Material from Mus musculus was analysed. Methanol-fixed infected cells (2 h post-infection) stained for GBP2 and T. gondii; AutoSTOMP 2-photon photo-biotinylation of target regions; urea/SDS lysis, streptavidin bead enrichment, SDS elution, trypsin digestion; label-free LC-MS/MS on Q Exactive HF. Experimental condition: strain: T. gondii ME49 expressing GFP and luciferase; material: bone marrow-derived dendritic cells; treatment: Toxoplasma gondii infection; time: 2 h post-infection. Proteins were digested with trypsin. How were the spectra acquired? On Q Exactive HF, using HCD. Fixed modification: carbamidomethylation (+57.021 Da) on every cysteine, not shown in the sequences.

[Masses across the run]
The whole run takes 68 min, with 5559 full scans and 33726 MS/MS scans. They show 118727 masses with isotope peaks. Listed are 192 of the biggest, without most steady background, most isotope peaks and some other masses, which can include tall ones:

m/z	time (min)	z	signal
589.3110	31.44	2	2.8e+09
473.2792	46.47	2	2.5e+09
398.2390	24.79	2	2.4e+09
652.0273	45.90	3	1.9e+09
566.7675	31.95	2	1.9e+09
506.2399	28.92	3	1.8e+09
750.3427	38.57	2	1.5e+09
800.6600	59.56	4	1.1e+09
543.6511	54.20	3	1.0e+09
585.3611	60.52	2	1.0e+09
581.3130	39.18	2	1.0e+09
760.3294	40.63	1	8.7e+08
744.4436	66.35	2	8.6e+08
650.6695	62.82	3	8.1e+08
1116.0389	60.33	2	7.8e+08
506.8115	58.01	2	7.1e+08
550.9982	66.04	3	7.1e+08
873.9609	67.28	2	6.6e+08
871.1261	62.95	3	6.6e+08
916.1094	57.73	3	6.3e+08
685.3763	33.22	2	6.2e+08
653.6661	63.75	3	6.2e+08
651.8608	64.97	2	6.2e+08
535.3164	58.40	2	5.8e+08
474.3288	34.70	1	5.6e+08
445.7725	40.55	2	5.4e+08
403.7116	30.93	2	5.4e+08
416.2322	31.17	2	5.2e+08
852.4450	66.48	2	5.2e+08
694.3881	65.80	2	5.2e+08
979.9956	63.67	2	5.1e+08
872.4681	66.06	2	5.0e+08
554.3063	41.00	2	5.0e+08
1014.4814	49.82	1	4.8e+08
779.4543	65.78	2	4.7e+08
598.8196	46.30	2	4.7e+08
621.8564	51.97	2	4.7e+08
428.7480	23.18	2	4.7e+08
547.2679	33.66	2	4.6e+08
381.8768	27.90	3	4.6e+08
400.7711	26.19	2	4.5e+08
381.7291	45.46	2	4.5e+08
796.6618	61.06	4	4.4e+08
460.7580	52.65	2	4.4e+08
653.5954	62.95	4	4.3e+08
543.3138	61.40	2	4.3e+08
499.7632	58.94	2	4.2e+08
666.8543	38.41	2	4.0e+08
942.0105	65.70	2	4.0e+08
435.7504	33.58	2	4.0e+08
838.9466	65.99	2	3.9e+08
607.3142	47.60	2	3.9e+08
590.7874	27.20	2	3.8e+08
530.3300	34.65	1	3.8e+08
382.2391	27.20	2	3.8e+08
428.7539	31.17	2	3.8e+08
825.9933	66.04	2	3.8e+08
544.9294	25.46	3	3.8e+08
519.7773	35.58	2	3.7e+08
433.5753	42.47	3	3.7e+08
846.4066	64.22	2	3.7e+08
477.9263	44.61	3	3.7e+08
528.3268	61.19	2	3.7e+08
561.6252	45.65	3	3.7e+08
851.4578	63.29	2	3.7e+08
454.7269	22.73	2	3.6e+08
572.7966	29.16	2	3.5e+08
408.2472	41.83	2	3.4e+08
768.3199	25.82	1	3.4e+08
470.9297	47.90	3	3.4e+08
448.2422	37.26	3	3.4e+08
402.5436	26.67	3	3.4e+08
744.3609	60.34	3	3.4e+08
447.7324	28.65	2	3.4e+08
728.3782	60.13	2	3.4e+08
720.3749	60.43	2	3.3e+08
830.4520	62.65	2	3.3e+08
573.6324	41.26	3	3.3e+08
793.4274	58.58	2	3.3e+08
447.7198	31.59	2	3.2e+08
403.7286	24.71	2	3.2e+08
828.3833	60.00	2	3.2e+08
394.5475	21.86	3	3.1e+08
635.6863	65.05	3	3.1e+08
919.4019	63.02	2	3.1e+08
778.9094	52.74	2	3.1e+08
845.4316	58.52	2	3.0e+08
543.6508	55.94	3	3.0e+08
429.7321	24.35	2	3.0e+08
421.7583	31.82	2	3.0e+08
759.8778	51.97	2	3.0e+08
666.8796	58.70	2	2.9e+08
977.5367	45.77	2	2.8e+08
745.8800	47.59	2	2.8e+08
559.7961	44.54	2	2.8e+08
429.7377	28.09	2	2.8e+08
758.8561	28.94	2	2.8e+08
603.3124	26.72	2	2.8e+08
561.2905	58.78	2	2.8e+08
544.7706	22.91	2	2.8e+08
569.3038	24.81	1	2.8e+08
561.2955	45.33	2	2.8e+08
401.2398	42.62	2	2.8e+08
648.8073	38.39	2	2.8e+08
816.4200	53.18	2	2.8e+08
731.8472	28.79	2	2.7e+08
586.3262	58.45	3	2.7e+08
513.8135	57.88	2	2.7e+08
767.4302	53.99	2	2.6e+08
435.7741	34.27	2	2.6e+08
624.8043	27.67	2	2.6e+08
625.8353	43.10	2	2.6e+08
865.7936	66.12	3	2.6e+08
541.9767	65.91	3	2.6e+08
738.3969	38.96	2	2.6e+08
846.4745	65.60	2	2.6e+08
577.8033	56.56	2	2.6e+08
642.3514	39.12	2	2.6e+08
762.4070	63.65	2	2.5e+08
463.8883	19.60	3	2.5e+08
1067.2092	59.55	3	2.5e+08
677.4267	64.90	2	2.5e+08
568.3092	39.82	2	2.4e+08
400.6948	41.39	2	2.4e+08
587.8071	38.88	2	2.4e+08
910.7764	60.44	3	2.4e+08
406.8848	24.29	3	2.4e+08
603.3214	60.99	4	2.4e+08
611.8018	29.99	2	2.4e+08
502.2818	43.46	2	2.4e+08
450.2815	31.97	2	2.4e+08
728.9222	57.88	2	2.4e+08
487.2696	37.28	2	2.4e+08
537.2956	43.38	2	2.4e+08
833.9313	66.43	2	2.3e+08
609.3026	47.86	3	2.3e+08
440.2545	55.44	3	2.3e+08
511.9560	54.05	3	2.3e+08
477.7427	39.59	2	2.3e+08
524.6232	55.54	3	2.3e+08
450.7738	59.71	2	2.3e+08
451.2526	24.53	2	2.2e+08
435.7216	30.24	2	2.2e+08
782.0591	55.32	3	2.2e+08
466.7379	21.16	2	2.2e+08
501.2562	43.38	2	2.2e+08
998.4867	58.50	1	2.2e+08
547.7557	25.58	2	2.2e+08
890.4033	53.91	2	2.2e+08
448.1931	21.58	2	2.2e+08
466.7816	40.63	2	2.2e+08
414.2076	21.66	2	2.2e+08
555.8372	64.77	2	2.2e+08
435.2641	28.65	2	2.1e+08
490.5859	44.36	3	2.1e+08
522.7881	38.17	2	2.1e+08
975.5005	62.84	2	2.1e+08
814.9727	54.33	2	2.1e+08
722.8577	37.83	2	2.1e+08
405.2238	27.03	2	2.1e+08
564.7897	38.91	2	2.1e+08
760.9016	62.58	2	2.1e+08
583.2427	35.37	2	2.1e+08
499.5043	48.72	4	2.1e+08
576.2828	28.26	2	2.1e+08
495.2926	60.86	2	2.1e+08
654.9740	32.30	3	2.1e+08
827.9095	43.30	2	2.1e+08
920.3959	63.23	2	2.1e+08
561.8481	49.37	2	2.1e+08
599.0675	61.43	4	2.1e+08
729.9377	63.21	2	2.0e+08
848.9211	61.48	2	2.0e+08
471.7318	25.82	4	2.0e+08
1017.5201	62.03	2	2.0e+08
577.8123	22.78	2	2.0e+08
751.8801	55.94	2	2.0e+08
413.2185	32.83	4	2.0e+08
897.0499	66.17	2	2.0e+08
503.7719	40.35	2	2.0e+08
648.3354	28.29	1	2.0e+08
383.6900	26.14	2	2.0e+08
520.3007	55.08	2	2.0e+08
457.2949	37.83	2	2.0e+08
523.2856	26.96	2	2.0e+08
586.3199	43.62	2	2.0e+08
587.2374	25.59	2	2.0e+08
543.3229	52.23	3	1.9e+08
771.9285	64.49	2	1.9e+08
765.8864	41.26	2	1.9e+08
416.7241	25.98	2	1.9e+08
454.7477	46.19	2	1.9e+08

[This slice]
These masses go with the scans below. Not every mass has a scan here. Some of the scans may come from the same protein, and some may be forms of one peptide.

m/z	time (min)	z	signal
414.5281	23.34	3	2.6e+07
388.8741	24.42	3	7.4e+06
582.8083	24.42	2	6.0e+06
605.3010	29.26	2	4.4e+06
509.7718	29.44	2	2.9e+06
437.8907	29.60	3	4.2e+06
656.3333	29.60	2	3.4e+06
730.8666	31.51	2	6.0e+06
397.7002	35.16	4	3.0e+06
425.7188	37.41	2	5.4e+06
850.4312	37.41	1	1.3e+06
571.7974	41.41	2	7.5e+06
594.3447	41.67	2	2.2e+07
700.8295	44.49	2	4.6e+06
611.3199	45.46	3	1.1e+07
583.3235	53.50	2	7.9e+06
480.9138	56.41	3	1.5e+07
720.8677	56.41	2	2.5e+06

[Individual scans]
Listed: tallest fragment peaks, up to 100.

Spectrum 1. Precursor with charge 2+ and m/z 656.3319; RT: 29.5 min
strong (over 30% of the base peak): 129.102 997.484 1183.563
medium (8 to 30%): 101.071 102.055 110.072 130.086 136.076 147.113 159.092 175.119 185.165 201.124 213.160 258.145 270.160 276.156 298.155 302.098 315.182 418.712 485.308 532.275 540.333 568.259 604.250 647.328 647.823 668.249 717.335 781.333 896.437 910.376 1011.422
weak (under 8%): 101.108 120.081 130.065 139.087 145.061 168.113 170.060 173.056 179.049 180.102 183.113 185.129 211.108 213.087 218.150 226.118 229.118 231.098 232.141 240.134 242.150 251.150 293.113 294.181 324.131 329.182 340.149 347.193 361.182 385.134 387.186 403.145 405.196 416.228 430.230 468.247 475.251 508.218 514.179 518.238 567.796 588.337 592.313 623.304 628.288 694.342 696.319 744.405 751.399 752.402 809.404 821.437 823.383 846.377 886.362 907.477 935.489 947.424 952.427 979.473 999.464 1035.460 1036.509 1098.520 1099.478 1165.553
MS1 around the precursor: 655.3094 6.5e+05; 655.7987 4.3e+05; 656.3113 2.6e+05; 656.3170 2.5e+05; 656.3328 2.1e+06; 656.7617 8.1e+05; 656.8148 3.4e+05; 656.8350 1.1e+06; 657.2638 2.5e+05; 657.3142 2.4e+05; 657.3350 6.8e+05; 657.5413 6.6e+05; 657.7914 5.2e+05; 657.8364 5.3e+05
Ion assignments:
147.11 y1
276.16 y2
405.20 y3
568.26 y4
696.32 y5
809.40 y6
896.44 y7
997.48 y8
1183.56 y9
315.18 b2
416.23 b3
744.41 b6
1036.51 b8
1165.55 b9
129.10 y1-H2O
130.09 y1-NH3
258.15 y2-H2O
387.19 y3-H2O
340.15 y5-NH3²⁺
979.47 y8-H2O
298.16 b2-NH3
101.11 a1
647.33 prec-H2O²⁺
647.82 prec-NH3²⁺
329.18 int. SLQ
430.23 int. TSLQ
101.07 Imm-Q
102.06 Imm-E
136.08 Imm-Y
159.09 Imm-W
Match: KWTSLQYEEK
Certainty: almost certain
Alternative assignments: -

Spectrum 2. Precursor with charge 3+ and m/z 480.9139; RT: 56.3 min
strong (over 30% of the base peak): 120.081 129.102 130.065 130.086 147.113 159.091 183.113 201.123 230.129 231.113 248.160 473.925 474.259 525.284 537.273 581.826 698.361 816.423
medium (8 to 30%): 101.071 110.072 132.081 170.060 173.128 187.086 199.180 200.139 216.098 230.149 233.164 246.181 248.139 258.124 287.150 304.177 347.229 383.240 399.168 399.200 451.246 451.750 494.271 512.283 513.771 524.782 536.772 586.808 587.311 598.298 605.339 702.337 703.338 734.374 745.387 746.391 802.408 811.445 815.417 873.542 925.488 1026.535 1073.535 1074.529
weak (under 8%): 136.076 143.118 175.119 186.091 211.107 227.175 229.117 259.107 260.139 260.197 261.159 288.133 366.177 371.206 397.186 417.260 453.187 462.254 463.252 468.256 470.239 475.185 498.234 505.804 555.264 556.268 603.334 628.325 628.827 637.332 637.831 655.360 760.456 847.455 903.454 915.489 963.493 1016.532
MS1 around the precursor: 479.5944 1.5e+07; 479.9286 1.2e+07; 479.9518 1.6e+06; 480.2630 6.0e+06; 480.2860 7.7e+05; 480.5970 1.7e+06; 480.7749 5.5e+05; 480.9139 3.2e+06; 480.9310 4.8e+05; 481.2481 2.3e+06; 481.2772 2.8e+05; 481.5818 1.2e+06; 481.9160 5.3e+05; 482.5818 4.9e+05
Ion assignments:
147.11 y1
246.18 y2
383.24 y3
512.28 y4
698.36 y5
811.45 y6
925.49 y7
463.25 y7²⁺
1026.54 y8
513.77 y8²⁺
229.12 b2
129.10 y1-H2O
130.09 y1-NH3
494.27 y4-H2O
598.30 y9-NH3²⁺
211.11 b2-H2O
397.19 b3-H2O
498.23 b4-H2O
201.12 a2
366.18 int. EHV
453.19 int. WEH
110.07 Imm-H
159.09 Imm-W
Match: EVWTNLWEHVK
Certainty: almost certain
Alternative assignments: -

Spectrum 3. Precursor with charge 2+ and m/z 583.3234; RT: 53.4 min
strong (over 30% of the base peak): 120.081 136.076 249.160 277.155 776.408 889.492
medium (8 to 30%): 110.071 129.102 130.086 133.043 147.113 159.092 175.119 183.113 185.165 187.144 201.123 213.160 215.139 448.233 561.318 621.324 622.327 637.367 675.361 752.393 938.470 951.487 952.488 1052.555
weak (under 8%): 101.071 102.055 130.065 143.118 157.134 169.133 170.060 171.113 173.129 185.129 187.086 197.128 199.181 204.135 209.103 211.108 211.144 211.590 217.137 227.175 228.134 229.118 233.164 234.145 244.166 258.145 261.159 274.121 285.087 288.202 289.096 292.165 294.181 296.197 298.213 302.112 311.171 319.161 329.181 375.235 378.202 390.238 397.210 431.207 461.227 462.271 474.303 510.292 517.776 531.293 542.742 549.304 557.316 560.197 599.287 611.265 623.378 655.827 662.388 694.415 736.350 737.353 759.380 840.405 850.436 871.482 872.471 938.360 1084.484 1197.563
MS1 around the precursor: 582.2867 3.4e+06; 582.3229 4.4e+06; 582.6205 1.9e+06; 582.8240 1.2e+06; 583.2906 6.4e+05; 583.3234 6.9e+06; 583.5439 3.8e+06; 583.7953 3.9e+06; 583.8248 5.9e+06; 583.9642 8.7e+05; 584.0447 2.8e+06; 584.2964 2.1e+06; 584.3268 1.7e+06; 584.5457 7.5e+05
Ion assignments:
175.12 y1
288.20 y2
448.23 y3
561.32 y4
675.36 y5
776.41 y6
889.49 y7
1052.56 y8
277.16 b2
390.24 b3
431.21 y3-NH3
759.38 y6-NH3
871.48 y7-H2O
872.47 y7-NH3
517.78 y8-H2O²⁺
249.16 a2
187.14 int. LT-CO
197.13 int. LT-H2O
215.14 int. LT
228.13 int. NL
274.12 int. LC
311.17 int. LTN-H2O
329.18 int. LTN
378.20 int. YLT
133.04 Imm-C(cam)
136.08 Imm-Y
Match: IYLTNLCLR
Certainty: almost certain
Alternative assignments: -
Probably co-isolated: KYGISLCQAILDETKGDYEK (4+, m/z 583.54): y1 147.11, b2 292.17, b4 462.27, b5 549.30, y5 611.27, b6 662.39, y7 840.41, y9 1084.48, y10 1197.56

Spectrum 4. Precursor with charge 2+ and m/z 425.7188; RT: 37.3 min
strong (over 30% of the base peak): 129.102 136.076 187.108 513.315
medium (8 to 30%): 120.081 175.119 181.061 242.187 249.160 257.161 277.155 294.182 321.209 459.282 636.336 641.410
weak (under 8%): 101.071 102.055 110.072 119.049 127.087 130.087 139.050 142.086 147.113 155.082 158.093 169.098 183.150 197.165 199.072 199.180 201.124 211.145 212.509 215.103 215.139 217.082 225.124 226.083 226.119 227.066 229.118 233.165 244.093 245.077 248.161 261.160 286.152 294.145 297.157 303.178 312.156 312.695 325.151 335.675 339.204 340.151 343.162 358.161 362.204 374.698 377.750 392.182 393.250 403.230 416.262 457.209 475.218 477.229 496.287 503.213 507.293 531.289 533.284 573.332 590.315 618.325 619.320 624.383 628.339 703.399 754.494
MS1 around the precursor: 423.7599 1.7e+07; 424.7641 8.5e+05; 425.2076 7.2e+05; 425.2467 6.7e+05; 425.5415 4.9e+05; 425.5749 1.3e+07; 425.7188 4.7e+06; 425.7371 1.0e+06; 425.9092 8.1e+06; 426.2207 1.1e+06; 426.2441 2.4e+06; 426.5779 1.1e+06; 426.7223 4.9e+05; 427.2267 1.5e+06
Ion assignments:
147.11 y1
294.18 y2
393.25 y3
507.29 y4
636.34 y5
215.10 b2
129.10 y1-H2O
130.09 y1-NH3
277.16 y2-NH3
618.33 y5-H2O
187.11 a2
102.06 Imm-E
120.08 Imm-F
Match: DVENVFK
Certainty: highly likely
Alternative assignments: -
Probably co-isolated: EDLYLKPIQR (3+, m/z 425.58): y1 175.12, b2 245.08, y2 303.18, b3 358.16, y3 416.26, y4 513.32, y5 641.41, y6 754.49

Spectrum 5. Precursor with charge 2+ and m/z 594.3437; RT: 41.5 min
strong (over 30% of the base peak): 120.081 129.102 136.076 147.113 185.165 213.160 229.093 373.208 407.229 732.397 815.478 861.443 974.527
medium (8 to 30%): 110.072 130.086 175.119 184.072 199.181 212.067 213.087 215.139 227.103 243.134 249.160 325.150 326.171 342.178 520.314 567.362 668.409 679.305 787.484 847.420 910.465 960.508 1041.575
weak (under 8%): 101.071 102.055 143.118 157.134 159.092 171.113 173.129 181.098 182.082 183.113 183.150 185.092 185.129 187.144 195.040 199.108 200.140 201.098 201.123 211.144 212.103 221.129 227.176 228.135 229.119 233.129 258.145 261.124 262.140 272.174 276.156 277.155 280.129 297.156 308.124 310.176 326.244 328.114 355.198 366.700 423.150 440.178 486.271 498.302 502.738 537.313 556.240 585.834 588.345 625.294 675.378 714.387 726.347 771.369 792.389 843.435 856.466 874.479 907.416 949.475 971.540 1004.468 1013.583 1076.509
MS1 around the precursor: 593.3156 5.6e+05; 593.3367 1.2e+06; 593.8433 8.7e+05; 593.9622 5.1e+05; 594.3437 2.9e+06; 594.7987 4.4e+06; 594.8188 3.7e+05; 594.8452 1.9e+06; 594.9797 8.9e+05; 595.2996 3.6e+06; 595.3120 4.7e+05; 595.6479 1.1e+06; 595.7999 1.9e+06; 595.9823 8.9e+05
Ion assignments:
147.11 y1
276.16 y2
373.21 y3
498.30 b4
668.41 b6
815.48 b7
1041.58 b9
129.10 y1-H2O
130.09 y1-NH3
258.15 y2-H2O
355.20 y3-H2O
787.48 a7
1013.58 a9
585.83 prec-NH3²⁺
102.06 Imm-E
120.08 Imm-F
Match: RLVEIGFPEK
Certainty: almost certain
Alternative assignments: -
Probably co-isolated: VLIEGSINSVR (2+, m/z 593.84): y1 175.12, b2 213.16, b3 326.24, y5 588.35, y6 675.38, y7 732.40, y8 861.44, y9 974.53

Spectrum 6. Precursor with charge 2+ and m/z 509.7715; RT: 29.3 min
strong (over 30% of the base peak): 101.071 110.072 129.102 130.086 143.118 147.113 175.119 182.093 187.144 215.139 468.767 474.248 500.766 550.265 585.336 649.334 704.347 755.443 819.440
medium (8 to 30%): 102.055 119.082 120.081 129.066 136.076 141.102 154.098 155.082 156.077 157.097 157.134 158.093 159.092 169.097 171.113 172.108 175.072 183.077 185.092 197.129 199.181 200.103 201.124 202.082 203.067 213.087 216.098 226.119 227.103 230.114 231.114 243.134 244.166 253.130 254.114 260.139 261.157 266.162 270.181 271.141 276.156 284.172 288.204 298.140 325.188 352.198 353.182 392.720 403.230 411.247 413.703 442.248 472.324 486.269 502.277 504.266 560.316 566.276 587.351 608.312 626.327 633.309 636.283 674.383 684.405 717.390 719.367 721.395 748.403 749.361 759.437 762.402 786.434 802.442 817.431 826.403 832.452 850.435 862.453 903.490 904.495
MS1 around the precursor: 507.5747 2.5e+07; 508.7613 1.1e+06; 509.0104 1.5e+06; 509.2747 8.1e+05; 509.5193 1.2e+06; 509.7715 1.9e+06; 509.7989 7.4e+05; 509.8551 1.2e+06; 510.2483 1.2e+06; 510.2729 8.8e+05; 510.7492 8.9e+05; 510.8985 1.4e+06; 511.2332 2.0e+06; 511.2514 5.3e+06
Ion assignments:
175.12 y1
403.23 y3
550.27 y4
649.33 y5
748.40 y6
819.44 y7
200.10 b2
271.14 b3
158.09 y1-NH3
486.27 y4-CH4SO
585.34 y5-CH4SO
684.41 y6-CH4SO
755.44 y7-CH4SO
182.09 b2-H2O
183.08 b2-NH3
253.13 b3-H2O
254.11 b3-NH3
352.20 b4-H2O
353.18 b4-NH3
101.07 a1
172.11 a2
500.77 prec-H2O²⁺
270.18 int. AVV
Match: QAAVVM[Oxidation]LDR
Certainty: almost certain
Alternative assignments: -
Probably co-isolated: APEIM[Oxidation]LNSK (2+, m/z 509.77): y1 147.11, b2 169.10, b3 298.14, y5 608.31, y6 721.40, y7 850.44

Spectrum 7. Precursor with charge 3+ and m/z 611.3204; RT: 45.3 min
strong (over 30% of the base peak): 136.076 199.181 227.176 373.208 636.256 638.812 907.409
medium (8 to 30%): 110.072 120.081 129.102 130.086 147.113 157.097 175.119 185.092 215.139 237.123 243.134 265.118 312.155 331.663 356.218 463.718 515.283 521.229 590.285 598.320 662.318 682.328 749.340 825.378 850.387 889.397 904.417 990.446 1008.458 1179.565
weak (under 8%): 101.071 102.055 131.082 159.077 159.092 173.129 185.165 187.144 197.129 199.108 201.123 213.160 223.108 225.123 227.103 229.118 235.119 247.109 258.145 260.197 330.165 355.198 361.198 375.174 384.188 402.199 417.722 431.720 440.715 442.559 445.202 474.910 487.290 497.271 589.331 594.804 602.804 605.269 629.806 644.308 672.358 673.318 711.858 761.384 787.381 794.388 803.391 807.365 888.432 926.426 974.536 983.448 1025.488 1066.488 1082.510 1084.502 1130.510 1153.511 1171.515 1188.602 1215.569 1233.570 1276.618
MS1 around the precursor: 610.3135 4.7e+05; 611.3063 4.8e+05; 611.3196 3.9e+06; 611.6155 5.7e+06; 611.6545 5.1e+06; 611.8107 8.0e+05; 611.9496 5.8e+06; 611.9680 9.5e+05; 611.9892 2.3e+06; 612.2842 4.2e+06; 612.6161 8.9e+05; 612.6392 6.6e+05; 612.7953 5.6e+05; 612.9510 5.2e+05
Ion assignments:
147.11 y1
373.21 y3
672.36 y6
787.38 y7
888.43 y8
1025.49 y9
1082.51 y10
1179.57 y11
590.29 y11²⁺
1276.62 y12
638.81 y12²⁺
682.33 y13²⁺
803.39 y15²⁺
227.18 b2
356.22 b3
129.10 y1-H2O
130.09 y1-NH3
258.15 y2-H2O
355.20 y3-H2O
1008.46 y9-NH3
629.81 y12-H2O²⁺
673.32 y13-H2O²⁺
794.39 y15-H2O²⁺
199.18 a2
312.16 int. ELS-H2O
330.17 int. ELS
605.27 int. PPGHTD
102.06 Imm-E
110.07 Imm-H
Match: LLELSPPGHTDEGLPEK
Certainty: almost certain
Alternative assignments: -
Probably co-isolated: KGTDIM[Oxidation]YTGTLDCWR (3+, m/z 611.62): y1 175.12, y2 361.20, b4 402.20, b5 515.28, y3 521.23, y4 636.26, b6 662.32, y5 749.34, b7 825.38, y6 850.39, y7 907.41, b8 926.43, b9 983.45, b10 1084.50, y9 1171.52

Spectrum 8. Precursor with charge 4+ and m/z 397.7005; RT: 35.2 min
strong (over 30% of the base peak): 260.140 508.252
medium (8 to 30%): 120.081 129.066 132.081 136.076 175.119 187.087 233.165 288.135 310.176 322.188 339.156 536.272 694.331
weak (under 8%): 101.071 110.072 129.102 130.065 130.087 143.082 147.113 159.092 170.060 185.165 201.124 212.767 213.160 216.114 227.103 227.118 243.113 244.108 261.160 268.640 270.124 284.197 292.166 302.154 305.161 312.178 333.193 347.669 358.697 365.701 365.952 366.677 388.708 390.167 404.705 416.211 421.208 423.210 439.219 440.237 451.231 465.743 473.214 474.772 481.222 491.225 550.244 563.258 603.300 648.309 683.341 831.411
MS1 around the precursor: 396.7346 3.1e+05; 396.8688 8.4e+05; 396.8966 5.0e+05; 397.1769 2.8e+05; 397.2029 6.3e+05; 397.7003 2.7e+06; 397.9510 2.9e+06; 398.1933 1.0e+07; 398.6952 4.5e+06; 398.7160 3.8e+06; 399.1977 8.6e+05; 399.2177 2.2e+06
Ion assignments:
175.12 y1
312.18 y2
440.24 y3
603.30 y4
302.15 y4²⁺
358.70 y5²⁺
831.41 y6
416.21 y6²⁺
465.74 y7²⁺
423.21 y3-NH3
481.22 b4-CH4SO
101.07 Imm-Q
110.07 Imm-H
136.08 Imm-Y
Match: M[Oxidation]LM[Oxidation]HLVDIYQHR
Certainty: highly likely
Alternative assignments: -

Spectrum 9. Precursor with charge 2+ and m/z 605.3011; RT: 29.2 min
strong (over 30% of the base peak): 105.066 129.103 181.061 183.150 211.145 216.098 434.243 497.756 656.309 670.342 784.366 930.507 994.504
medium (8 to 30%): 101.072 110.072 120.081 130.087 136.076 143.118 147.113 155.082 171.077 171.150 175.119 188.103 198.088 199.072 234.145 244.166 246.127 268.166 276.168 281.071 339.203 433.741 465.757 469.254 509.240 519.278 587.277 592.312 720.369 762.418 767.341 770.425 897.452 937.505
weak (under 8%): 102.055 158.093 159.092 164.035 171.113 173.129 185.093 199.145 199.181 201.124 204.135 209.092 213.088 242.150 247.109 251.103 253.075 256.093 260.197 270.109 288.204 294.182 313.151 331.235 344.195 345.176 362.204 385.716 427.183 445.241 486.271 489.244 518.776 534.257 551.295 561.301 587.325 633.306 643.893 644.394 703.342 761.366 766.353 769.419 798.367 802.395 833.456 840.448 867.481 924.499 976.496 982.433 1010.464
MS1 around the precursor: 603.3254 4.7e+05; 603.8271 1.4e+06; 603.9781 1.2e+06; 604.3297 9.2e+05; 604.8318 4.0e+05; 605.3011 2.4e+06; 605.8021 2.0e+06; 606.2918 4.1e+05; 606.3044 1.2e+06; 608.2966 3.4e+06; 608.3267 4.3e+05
Ion assignments:
147.11 y1
234.15 y2
362.20 y3
509.24 y4
656.31 y5
784.37 y6
897.45 y7
994.50 y8
497.76 y8²⁺
216.10 b2
313.15 b3
129.10 y1-H2O
130.09 y1-NH3
344.20 y3-H2O
345.18 y3-NH3
445.24 y4-CH4SO
592.31 y5-CH4SO
720.37 y6-CH4SO
766.35 y6-H2O
767.34 y6-NH3
833.46 y7-CH4SO
930.51 y8-CH4SO
976.50 y8-H2O
465.76 y8-CH4SO²⁺
489.24 y8-NH3²⁺
198.09 b2-H2O
199.07 b2-NH3
188.10 a2
339.20 int. QPL
486.27 int. PLQF
633.31 int. PLQFM[Oxidation]
761.37 int. PLQFM[Oxidation]Q
101.07 Imm-Q
120.08 Imm-F
Match: SQPLQFM[Oxidation]QSK
Certainty: almost certain
Alternative assignments: -

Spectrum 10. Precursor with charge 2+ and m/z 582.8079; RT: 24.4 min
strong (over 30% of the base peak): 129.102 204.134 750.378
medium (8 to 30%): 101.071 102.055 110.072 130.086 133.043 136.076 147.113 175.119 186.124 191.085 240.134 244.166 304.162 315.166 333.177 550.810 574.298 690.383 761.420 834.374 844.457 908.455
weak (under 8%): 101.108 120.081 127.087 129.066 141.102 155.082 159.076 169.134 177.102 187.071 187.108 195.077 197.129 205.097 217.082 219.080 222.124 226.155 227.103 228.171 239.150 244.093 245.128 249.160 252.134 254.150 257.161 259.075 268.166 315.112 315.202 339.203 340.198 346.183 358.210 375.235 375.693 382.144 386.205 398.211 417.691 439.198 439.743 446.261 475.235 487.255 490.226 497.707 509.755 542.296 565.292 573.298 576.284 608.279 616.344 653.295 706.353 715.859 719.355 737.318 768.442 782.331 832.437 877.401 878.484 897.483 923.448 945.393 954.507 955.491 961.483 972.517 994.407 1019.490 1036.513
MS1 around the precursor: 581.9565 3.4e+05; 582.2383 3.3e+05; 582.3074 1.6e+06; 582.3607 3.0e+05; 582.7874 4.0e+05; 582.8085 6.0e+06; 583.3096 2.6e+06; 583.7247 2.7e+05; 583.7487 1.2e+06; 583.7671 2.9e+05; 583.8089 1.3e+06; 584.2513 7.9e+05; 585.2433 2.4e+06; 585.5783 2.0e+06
Ion assignments:
147.11 y1
204.13 y2
333.18 y3
446.26 y4
690.38 y6
761.42 y7
908.46 y8
1036.51 y9
257.16 b2
475.24 b4
719.36 b6
832.44 b7
961.48 b8
509.76 b9²⁺
129.10 y1-H2O
130.09 y1-NH3
186.12 y2-H2O
187.11 y2-NH3
315.17 y3-H2O
844.46 y8-CH4SO
972.52 y9-CH4SO
1019.49 y9-NH3
239.15 b2-H2O
240.13 b2-NH3
340.20 b3-CH4SO
768.44 b7-CH4SO
897.48 b8-CH4SO
954.51 b9-CH4SO
101.11 a1
550.81 prec-CH4SO²⁺
574.30 prec-NH3²⁺
358.21 int. PFL
487.26 int. PFLE
101.07 Imm-Q
102.06 Imm-E
120.08 Imm-F
Match: KQM[Oxidation]APFLEGK
Certainty: almost certain
Alternative assignments: -

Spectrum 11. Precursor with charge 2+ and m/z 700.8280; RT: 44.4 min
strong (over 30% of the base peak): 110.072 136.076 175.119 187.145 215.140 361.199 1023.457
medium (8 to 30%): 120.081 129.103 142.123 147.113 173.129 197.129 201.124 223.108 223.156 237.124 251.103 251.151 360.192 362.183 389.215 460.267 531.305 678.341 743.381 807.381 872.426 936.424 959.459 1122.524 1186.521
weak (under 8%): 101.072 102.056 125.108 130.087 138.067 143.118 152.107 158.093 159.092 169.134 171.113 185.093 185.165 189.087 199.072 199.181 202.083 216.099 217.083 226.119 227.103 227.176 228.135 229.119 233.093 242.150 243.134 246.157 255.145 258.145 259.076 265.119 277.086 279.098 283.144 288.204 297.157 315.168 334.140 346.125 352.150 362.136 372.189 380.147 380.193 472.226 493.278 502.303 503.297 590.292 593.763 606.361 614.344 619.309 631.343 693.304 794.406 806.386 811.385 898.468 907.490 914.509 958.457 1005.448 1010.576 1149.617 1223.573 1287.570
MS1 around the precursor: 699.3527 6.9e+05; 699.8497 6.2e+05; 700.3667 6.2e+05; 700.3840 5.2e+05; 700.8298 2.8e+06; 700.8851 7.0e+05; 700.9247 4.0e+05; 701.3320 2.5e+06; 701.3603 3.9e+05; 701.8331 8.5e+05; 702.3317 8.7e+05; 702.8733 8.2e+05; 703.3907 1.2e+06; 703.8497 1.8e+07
Ion assignments:
175.12 y1
361.20 y2
460.27 y3
531.31 y4
678.34 y5
807.38 y6
936.42 y7
1023.46 y8
1186.52 y9
593.76 y9²⁺
1287.57 y10
215.14 b2
158.09 y1-NH3
614.34 y5-CH4SO
743.38 y6-CH4SO
872.43 y7-CH4SO
959.46 y8-CH4SO
1005.45 y8-H2O
1122.52 y9-CH4SO
1223.57 y10-CH4SO
197.13 b2-H2O
360.19 b3-H2O
187.15 a2
143.12 int. AV-CO
171.11 int. AV
189.09 int. SE-CO
199.07 int. SE-H2O
217.08 int. SE
223.11 int. YS-CO
233.09 int. YS-H2O
237.12 int. TY-CO
251.10 int. YS
259.08 int. EM[Oxidation]-H2O
265.12 int. TY
277.09 int. EM[Oxidation]
334.14 int. TYS-H2O
346.13 int. SEE
352.15 int. TYS
362.14 int. YSE-H2O
380.15 int. YSE
102.06 Imm-E
136.08 Imm-Y
159.09 Imm-W
Match: LTYSEEM[Oxidation]AVWR
Certainty: almost certain
Alternative assignments: -
Probably co-isolated: HLEIIYEINQK (2+, m/z 700.38): y1 147.11, b2 251.15, b3 380.19, y3 389.22, b4 493.28, y4 502.30, b5 606.36, y5 631.34, y6 794.41, b7 898.47, y7 907.49, y9 1149.62

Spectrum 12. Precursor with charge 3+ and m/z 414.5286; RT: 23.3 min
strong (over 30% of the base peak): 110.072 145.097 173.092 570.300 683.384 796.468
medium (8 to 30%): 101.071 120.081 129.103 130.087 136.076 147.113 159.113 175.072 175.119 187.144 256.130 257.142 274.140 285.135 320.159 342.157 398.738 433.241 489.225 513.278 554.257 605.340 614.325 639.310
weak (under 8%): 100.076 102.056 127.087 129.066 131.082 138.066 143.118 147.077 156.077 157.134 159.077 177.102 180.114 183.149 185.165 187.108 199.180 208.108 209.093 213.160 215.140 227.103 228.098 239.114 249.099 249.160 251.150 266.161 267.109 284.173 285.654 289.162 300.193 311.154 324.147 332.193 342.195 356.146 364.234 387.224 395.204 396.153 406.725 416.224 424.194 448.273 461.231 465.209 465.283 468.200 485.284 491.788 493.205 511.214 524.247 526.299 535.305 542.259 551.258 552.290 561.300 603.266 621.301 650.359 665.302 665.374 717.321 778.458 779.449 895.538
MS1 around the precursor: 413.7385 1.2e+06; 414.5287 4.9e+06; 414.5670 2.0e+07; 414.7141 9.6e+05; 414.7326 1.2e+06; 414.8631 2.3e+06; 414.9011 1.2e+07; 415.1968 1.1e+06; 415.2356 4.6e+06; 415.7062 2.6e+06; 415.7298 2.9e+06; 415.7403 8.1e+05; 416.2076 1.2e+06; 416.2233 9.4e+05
Ion assignments:
147.11 y1
284.17 y2
542.26 y4
639.31 y5
320.16 y5²⁺
285.14 b2
342.16 b3
489.23 b4
603.27 b5
129.10 y1-H2O
130.09 y1-NH3
266.16 y2-H2O
395.20 y3-H2O
524.25 y4-H2O
621.30 y5-H2O
311.15 y5-H2O²⁺
324.15 b3-H2O
257.14 a2
461.23 a4
356.15 int. PEE
396.15 int. EEH
493.21 int. PEEH
102.06 Imm-E
110.07 Imm-H
120.08 Imm-F
Match: HFGFNPEEHK
Certainty: almost certain
Alternative assignments: -
Probably co-isolated: TASSVLLHTGQK (3+, m/z 414.57): b2 173.09, y3 332.19, y4 433.24, y5 570.30, y6 683.38, y7 796.47, y8 895.54

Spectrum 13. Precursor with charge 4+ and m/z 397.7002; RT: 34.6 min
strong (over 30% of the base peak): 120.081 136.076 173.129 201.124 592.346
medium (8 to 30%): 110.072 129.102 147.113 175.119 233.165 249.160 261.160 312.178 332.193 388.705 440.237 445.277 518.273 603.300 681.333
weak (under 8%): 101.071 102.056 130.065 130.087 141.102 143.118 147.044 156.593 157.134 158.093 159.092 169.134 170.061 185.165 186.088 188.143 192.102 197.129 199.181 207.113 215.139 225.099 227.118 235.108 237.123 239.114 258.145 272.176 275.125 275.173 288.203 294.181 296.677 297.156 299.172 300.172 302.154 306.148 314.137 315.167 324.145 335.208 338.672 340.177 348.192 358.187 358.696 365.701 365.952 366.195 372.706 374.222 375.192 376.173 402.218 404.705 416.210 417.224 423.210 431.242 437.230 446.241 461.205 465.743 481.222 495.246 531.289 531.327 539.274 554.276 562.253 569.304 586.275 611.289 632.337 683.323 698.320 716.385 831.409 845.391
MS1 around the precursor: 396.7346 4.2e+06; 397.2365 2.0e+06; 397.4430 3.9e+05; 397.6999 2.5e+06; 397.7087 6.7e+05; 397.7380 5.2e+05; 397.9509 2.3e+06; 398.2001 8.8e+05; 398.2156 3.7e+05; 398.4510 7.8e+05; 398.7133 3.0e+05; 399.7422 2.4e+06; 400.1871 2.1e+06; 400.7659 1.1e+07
Same precursor as scan 8. The peaks in common include that scan's y2, y3, y4, y4²⁺, y5²⁺, y6, y6²⁺ and y7²⁺.
Ion assignments:
175.12 y1
312.18 y2
156.59 y2²⁺
440.24 y3
603.30 y4
302.15 y4²⁺
716.39 y5
358.70 y5²⁺
831.41 y6
416.21 y6²⁺
465.74 y7²⁺
158.09 y1-NH3
423.21 y3-NH3
586.28 y4-NH3
197.13 b2-CH4SO
481.22 b4-CH4SO
101.07 Imm-Q
110.07 Imm-H
136.08 Imm-Y
Match: M[Oxidation]LM[Oxidation]HLVDIYQHR
Certainty: almost certain
Alternative assignments: -

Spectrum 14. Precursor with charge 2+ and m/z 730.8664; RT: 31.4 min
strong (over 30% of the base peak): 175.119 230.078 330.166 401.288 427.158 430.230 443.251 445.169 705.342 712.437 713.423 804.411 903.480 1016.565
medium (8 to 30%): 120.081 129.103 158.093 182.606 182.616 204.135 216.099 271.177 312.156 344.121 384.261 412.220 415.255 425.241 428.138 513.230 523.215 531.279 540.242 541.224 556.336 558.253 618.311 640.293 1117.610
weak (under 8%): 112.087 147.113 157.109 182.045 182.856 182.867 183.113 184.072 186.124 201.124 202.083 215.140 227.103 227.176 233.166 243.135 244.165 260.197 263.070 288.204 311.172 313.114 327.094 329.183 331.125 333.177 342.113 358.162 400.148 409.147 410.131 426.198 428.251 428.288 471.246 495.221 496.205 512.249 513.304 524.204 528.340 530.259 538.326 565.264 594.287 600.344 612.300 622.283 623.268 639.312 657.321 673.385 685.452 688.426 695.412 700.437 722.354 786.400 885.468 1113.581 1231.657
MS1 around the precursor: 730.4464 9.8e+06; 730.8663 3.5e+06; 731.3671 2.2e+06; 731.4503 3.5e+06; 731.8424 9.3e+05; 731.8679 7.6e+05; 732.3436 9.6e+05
Ion assignments:
147.11 y1
204.14 y2
333.18 y3
430.23 y4
531.28 y5
618.31 y6
705.34 y7
804.41 y8
903.48 y9
1016.57 y10
1117.61 y11
1231.66 y12
230.08 b2
344.12 b3
445.17 b4
558.25 b5
657.32 b6
129.10 y1-H2O
186.12 y2-H2O
412.22 y4-H2O
786.40 y8-H2O
885.47 y9-H2O
327.09 b3-NH3
427.16 b4-H2O
428.14 b4-NH3
540.24 b5-H2O
541.22 b5-NH3
639.31 b6-H2O
640.29 b6-NH3
202.08 a2
530.26 a5
722.35 prec-NH3²⁺
215.14 int. TL
216.10 int. NT
227.10 int. PE
311.17 int. NTL-H2O
313.11 int. DNT-H2O
329.18 int. NTL
331.13 int. DNT
428.25 int. NTLV
Match: NDNTLVVSSTPEGK
Certainty: almost certain
Alternative assignments: -

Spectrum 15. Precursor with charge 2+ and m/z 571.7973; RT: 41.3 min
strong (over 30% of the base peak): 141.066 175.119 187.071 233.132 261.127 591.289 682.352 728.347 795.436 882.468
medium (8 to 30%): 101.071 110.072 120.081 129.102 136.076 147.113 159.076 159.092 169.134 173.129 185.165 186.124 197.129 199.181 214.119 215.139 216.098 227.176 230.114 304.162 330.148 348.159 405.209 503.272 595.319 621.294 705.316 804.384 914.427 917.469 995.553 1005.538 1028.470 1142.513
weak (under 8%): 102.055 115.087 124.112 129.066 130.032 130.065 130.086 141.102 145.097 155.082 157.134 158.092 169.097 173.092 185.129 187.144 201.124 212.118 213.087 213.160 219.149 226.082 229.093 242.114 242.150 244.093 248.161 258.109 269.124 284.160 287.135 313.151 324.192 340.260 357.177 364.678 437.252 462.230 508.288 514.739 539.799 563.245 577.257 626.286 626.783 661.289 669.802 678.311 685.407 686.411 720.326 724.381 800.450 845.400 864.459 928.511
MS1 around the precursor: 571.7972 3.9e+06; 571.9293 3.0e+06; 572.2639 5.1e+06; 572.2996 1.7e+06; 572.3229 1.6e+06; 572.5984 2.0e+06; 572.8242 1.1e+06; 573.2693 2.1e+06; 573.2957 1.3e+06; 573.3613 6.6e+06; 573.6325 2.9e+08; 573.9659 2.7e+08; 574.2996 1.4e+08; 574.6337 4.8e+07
Ion assignments:
175.12 y1
437.25 y3
508.29 y4
595.32 y5
682.35 y6
795.44 y7
882.47 y8
995.55 y9
261.13 b2
348.16 b3
158.09 y1-NH3
864.46 y8-H2O
197.13 b2-CH4SO
284.16 b3-CH4SO
330.15 b3-H2O
233.13 a2
539.80 prec-CH4SO²⁺
136.08 Imm-Y
Match: M[Oxidation]LSISSAYVR
Certainty: almost certain
Alternative assignments: -

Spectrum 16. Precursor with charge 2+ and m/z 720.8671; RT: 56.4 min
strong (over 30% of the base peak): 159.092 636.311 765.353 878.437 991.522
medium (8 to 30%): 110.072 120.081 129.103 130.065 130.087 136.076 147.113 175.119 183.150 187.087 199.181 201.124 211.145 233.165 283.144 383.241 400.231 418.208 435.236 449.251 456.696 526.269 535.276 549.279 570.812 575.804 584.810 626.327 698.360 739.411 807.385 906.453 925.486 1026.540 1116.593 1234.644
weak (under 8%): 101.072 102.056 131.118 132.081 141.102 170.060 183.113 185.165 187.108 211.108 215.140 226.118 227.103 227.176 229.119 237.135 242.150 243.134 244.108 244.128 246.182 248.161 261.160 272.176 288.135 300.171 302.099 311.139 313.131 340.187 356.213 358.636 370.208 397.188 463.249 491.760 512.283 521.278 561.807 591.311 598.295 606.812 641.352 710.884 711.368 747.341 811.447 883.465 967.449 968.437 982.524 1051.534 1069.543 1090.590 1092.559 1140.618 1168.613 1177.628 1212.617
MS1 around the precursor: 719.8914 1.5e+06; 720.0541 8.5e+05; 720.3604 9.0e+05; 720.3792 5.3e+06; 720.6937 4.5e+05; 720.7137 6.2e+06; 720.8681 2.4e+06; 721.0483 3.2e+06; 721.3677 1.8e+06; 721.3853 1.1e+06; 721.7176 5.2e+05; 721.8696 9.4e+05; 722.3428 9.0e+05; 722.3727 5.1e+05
Same neutral mass as scan 2, in a different charge state and at about the same time. Recurring here: scan 2's y2, y3, y4, y5, y6, y7, y7²⁺ and y8.
Ion assignments:
147.11 y1
246.18 y2
383.24 y3
512.28 y4
698.36 y5
811.45 y6
925.49 y7
463.25 y7²⁺
1026.54 y8
1212.62 y9
606.81 y9²⁺
229.12 b2
129.10 y1-H2O
130.09 y1-NH3
598.30 y9-NH3²⁺
211.11 b2-H2O
397.19 b3-H2O
102.06 a1
201.12 a2
110.07 Imm-H
159.09 Imm-W
Match: EVWTNLWEHVK
Certainty: almost certain
Alternative assignments: -
Probably co-isolated: RKDPELWGSVLLESNPYR (3+, m/z 720.38): y1 175.12, b3 400.23, y3 435.24, y4 549.28, b5 626.33, y5 636.31, b6 739.41, y6 765.35, y7 878.44, y8 991.52, b9 1069.54, y9 1090.59, b10 1168.61, y10 1177.63, y11 1234.64

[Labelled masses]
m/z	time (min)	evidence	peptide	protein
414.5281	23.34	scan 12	HFGFNPEEHK	Rnf213
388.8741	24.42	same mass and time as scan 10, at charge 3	KQM[Oxidation]APFLEGK	Rnf213
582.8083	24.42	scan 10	KQM[Oxidation]APFLEGK	Rnf213
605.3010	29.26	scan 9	SQPLQFM[Oxidation]QSK	Rnf213
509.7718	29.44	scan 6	QAAVVM[Oxidation]LDR	Rnf213
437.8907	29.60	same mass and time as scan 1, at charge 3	KWTSLQYEEK	Rnf213
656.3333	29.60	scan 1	KWTSLQYEEK	Rnf213
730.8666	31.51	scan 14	NDNTLVVSSTPEGK	Rnf213
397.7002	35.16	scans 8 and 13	M[Oxidation]LM[Oxidation]HLVDIYQHR	Rnf213
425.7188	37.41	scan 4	DVENVFK	Rnf213
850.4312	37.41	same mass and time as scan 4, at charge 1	DVENVFK	Rnf213
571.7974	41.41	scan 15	M[Oxidation]LSISSAYVR	Rnf213
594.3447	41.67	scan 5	RLVEIGFPEK	Rnf213
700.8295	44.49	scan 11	LTYSEEM[Oxidation]AVWR	Rnf213
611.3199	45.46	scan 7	LLELSPPGHTDEGLPEK	Rnf213
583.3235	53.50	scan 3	IYLTNLCLR	Rnf213
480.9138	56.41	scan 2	EVWTNLWEHVK	Rnf213
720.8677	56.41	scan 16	EVWTNLWEHVK	Rnf213

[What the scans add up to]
- Scans 1, 2, 3, 4, 5, 6, 7, 8, 9, 10, 11, 12, 13, 14, 15 and 16: 14 peptides of E3 ubiquitin-protein ligase RNF213 (Rnf213, E9Q555). These scans cover residues 37-50, 359-368, 500-508, 547-577, 647-655, 711-720, 786-804, 848-864 and 893-923 of its 5148 residues.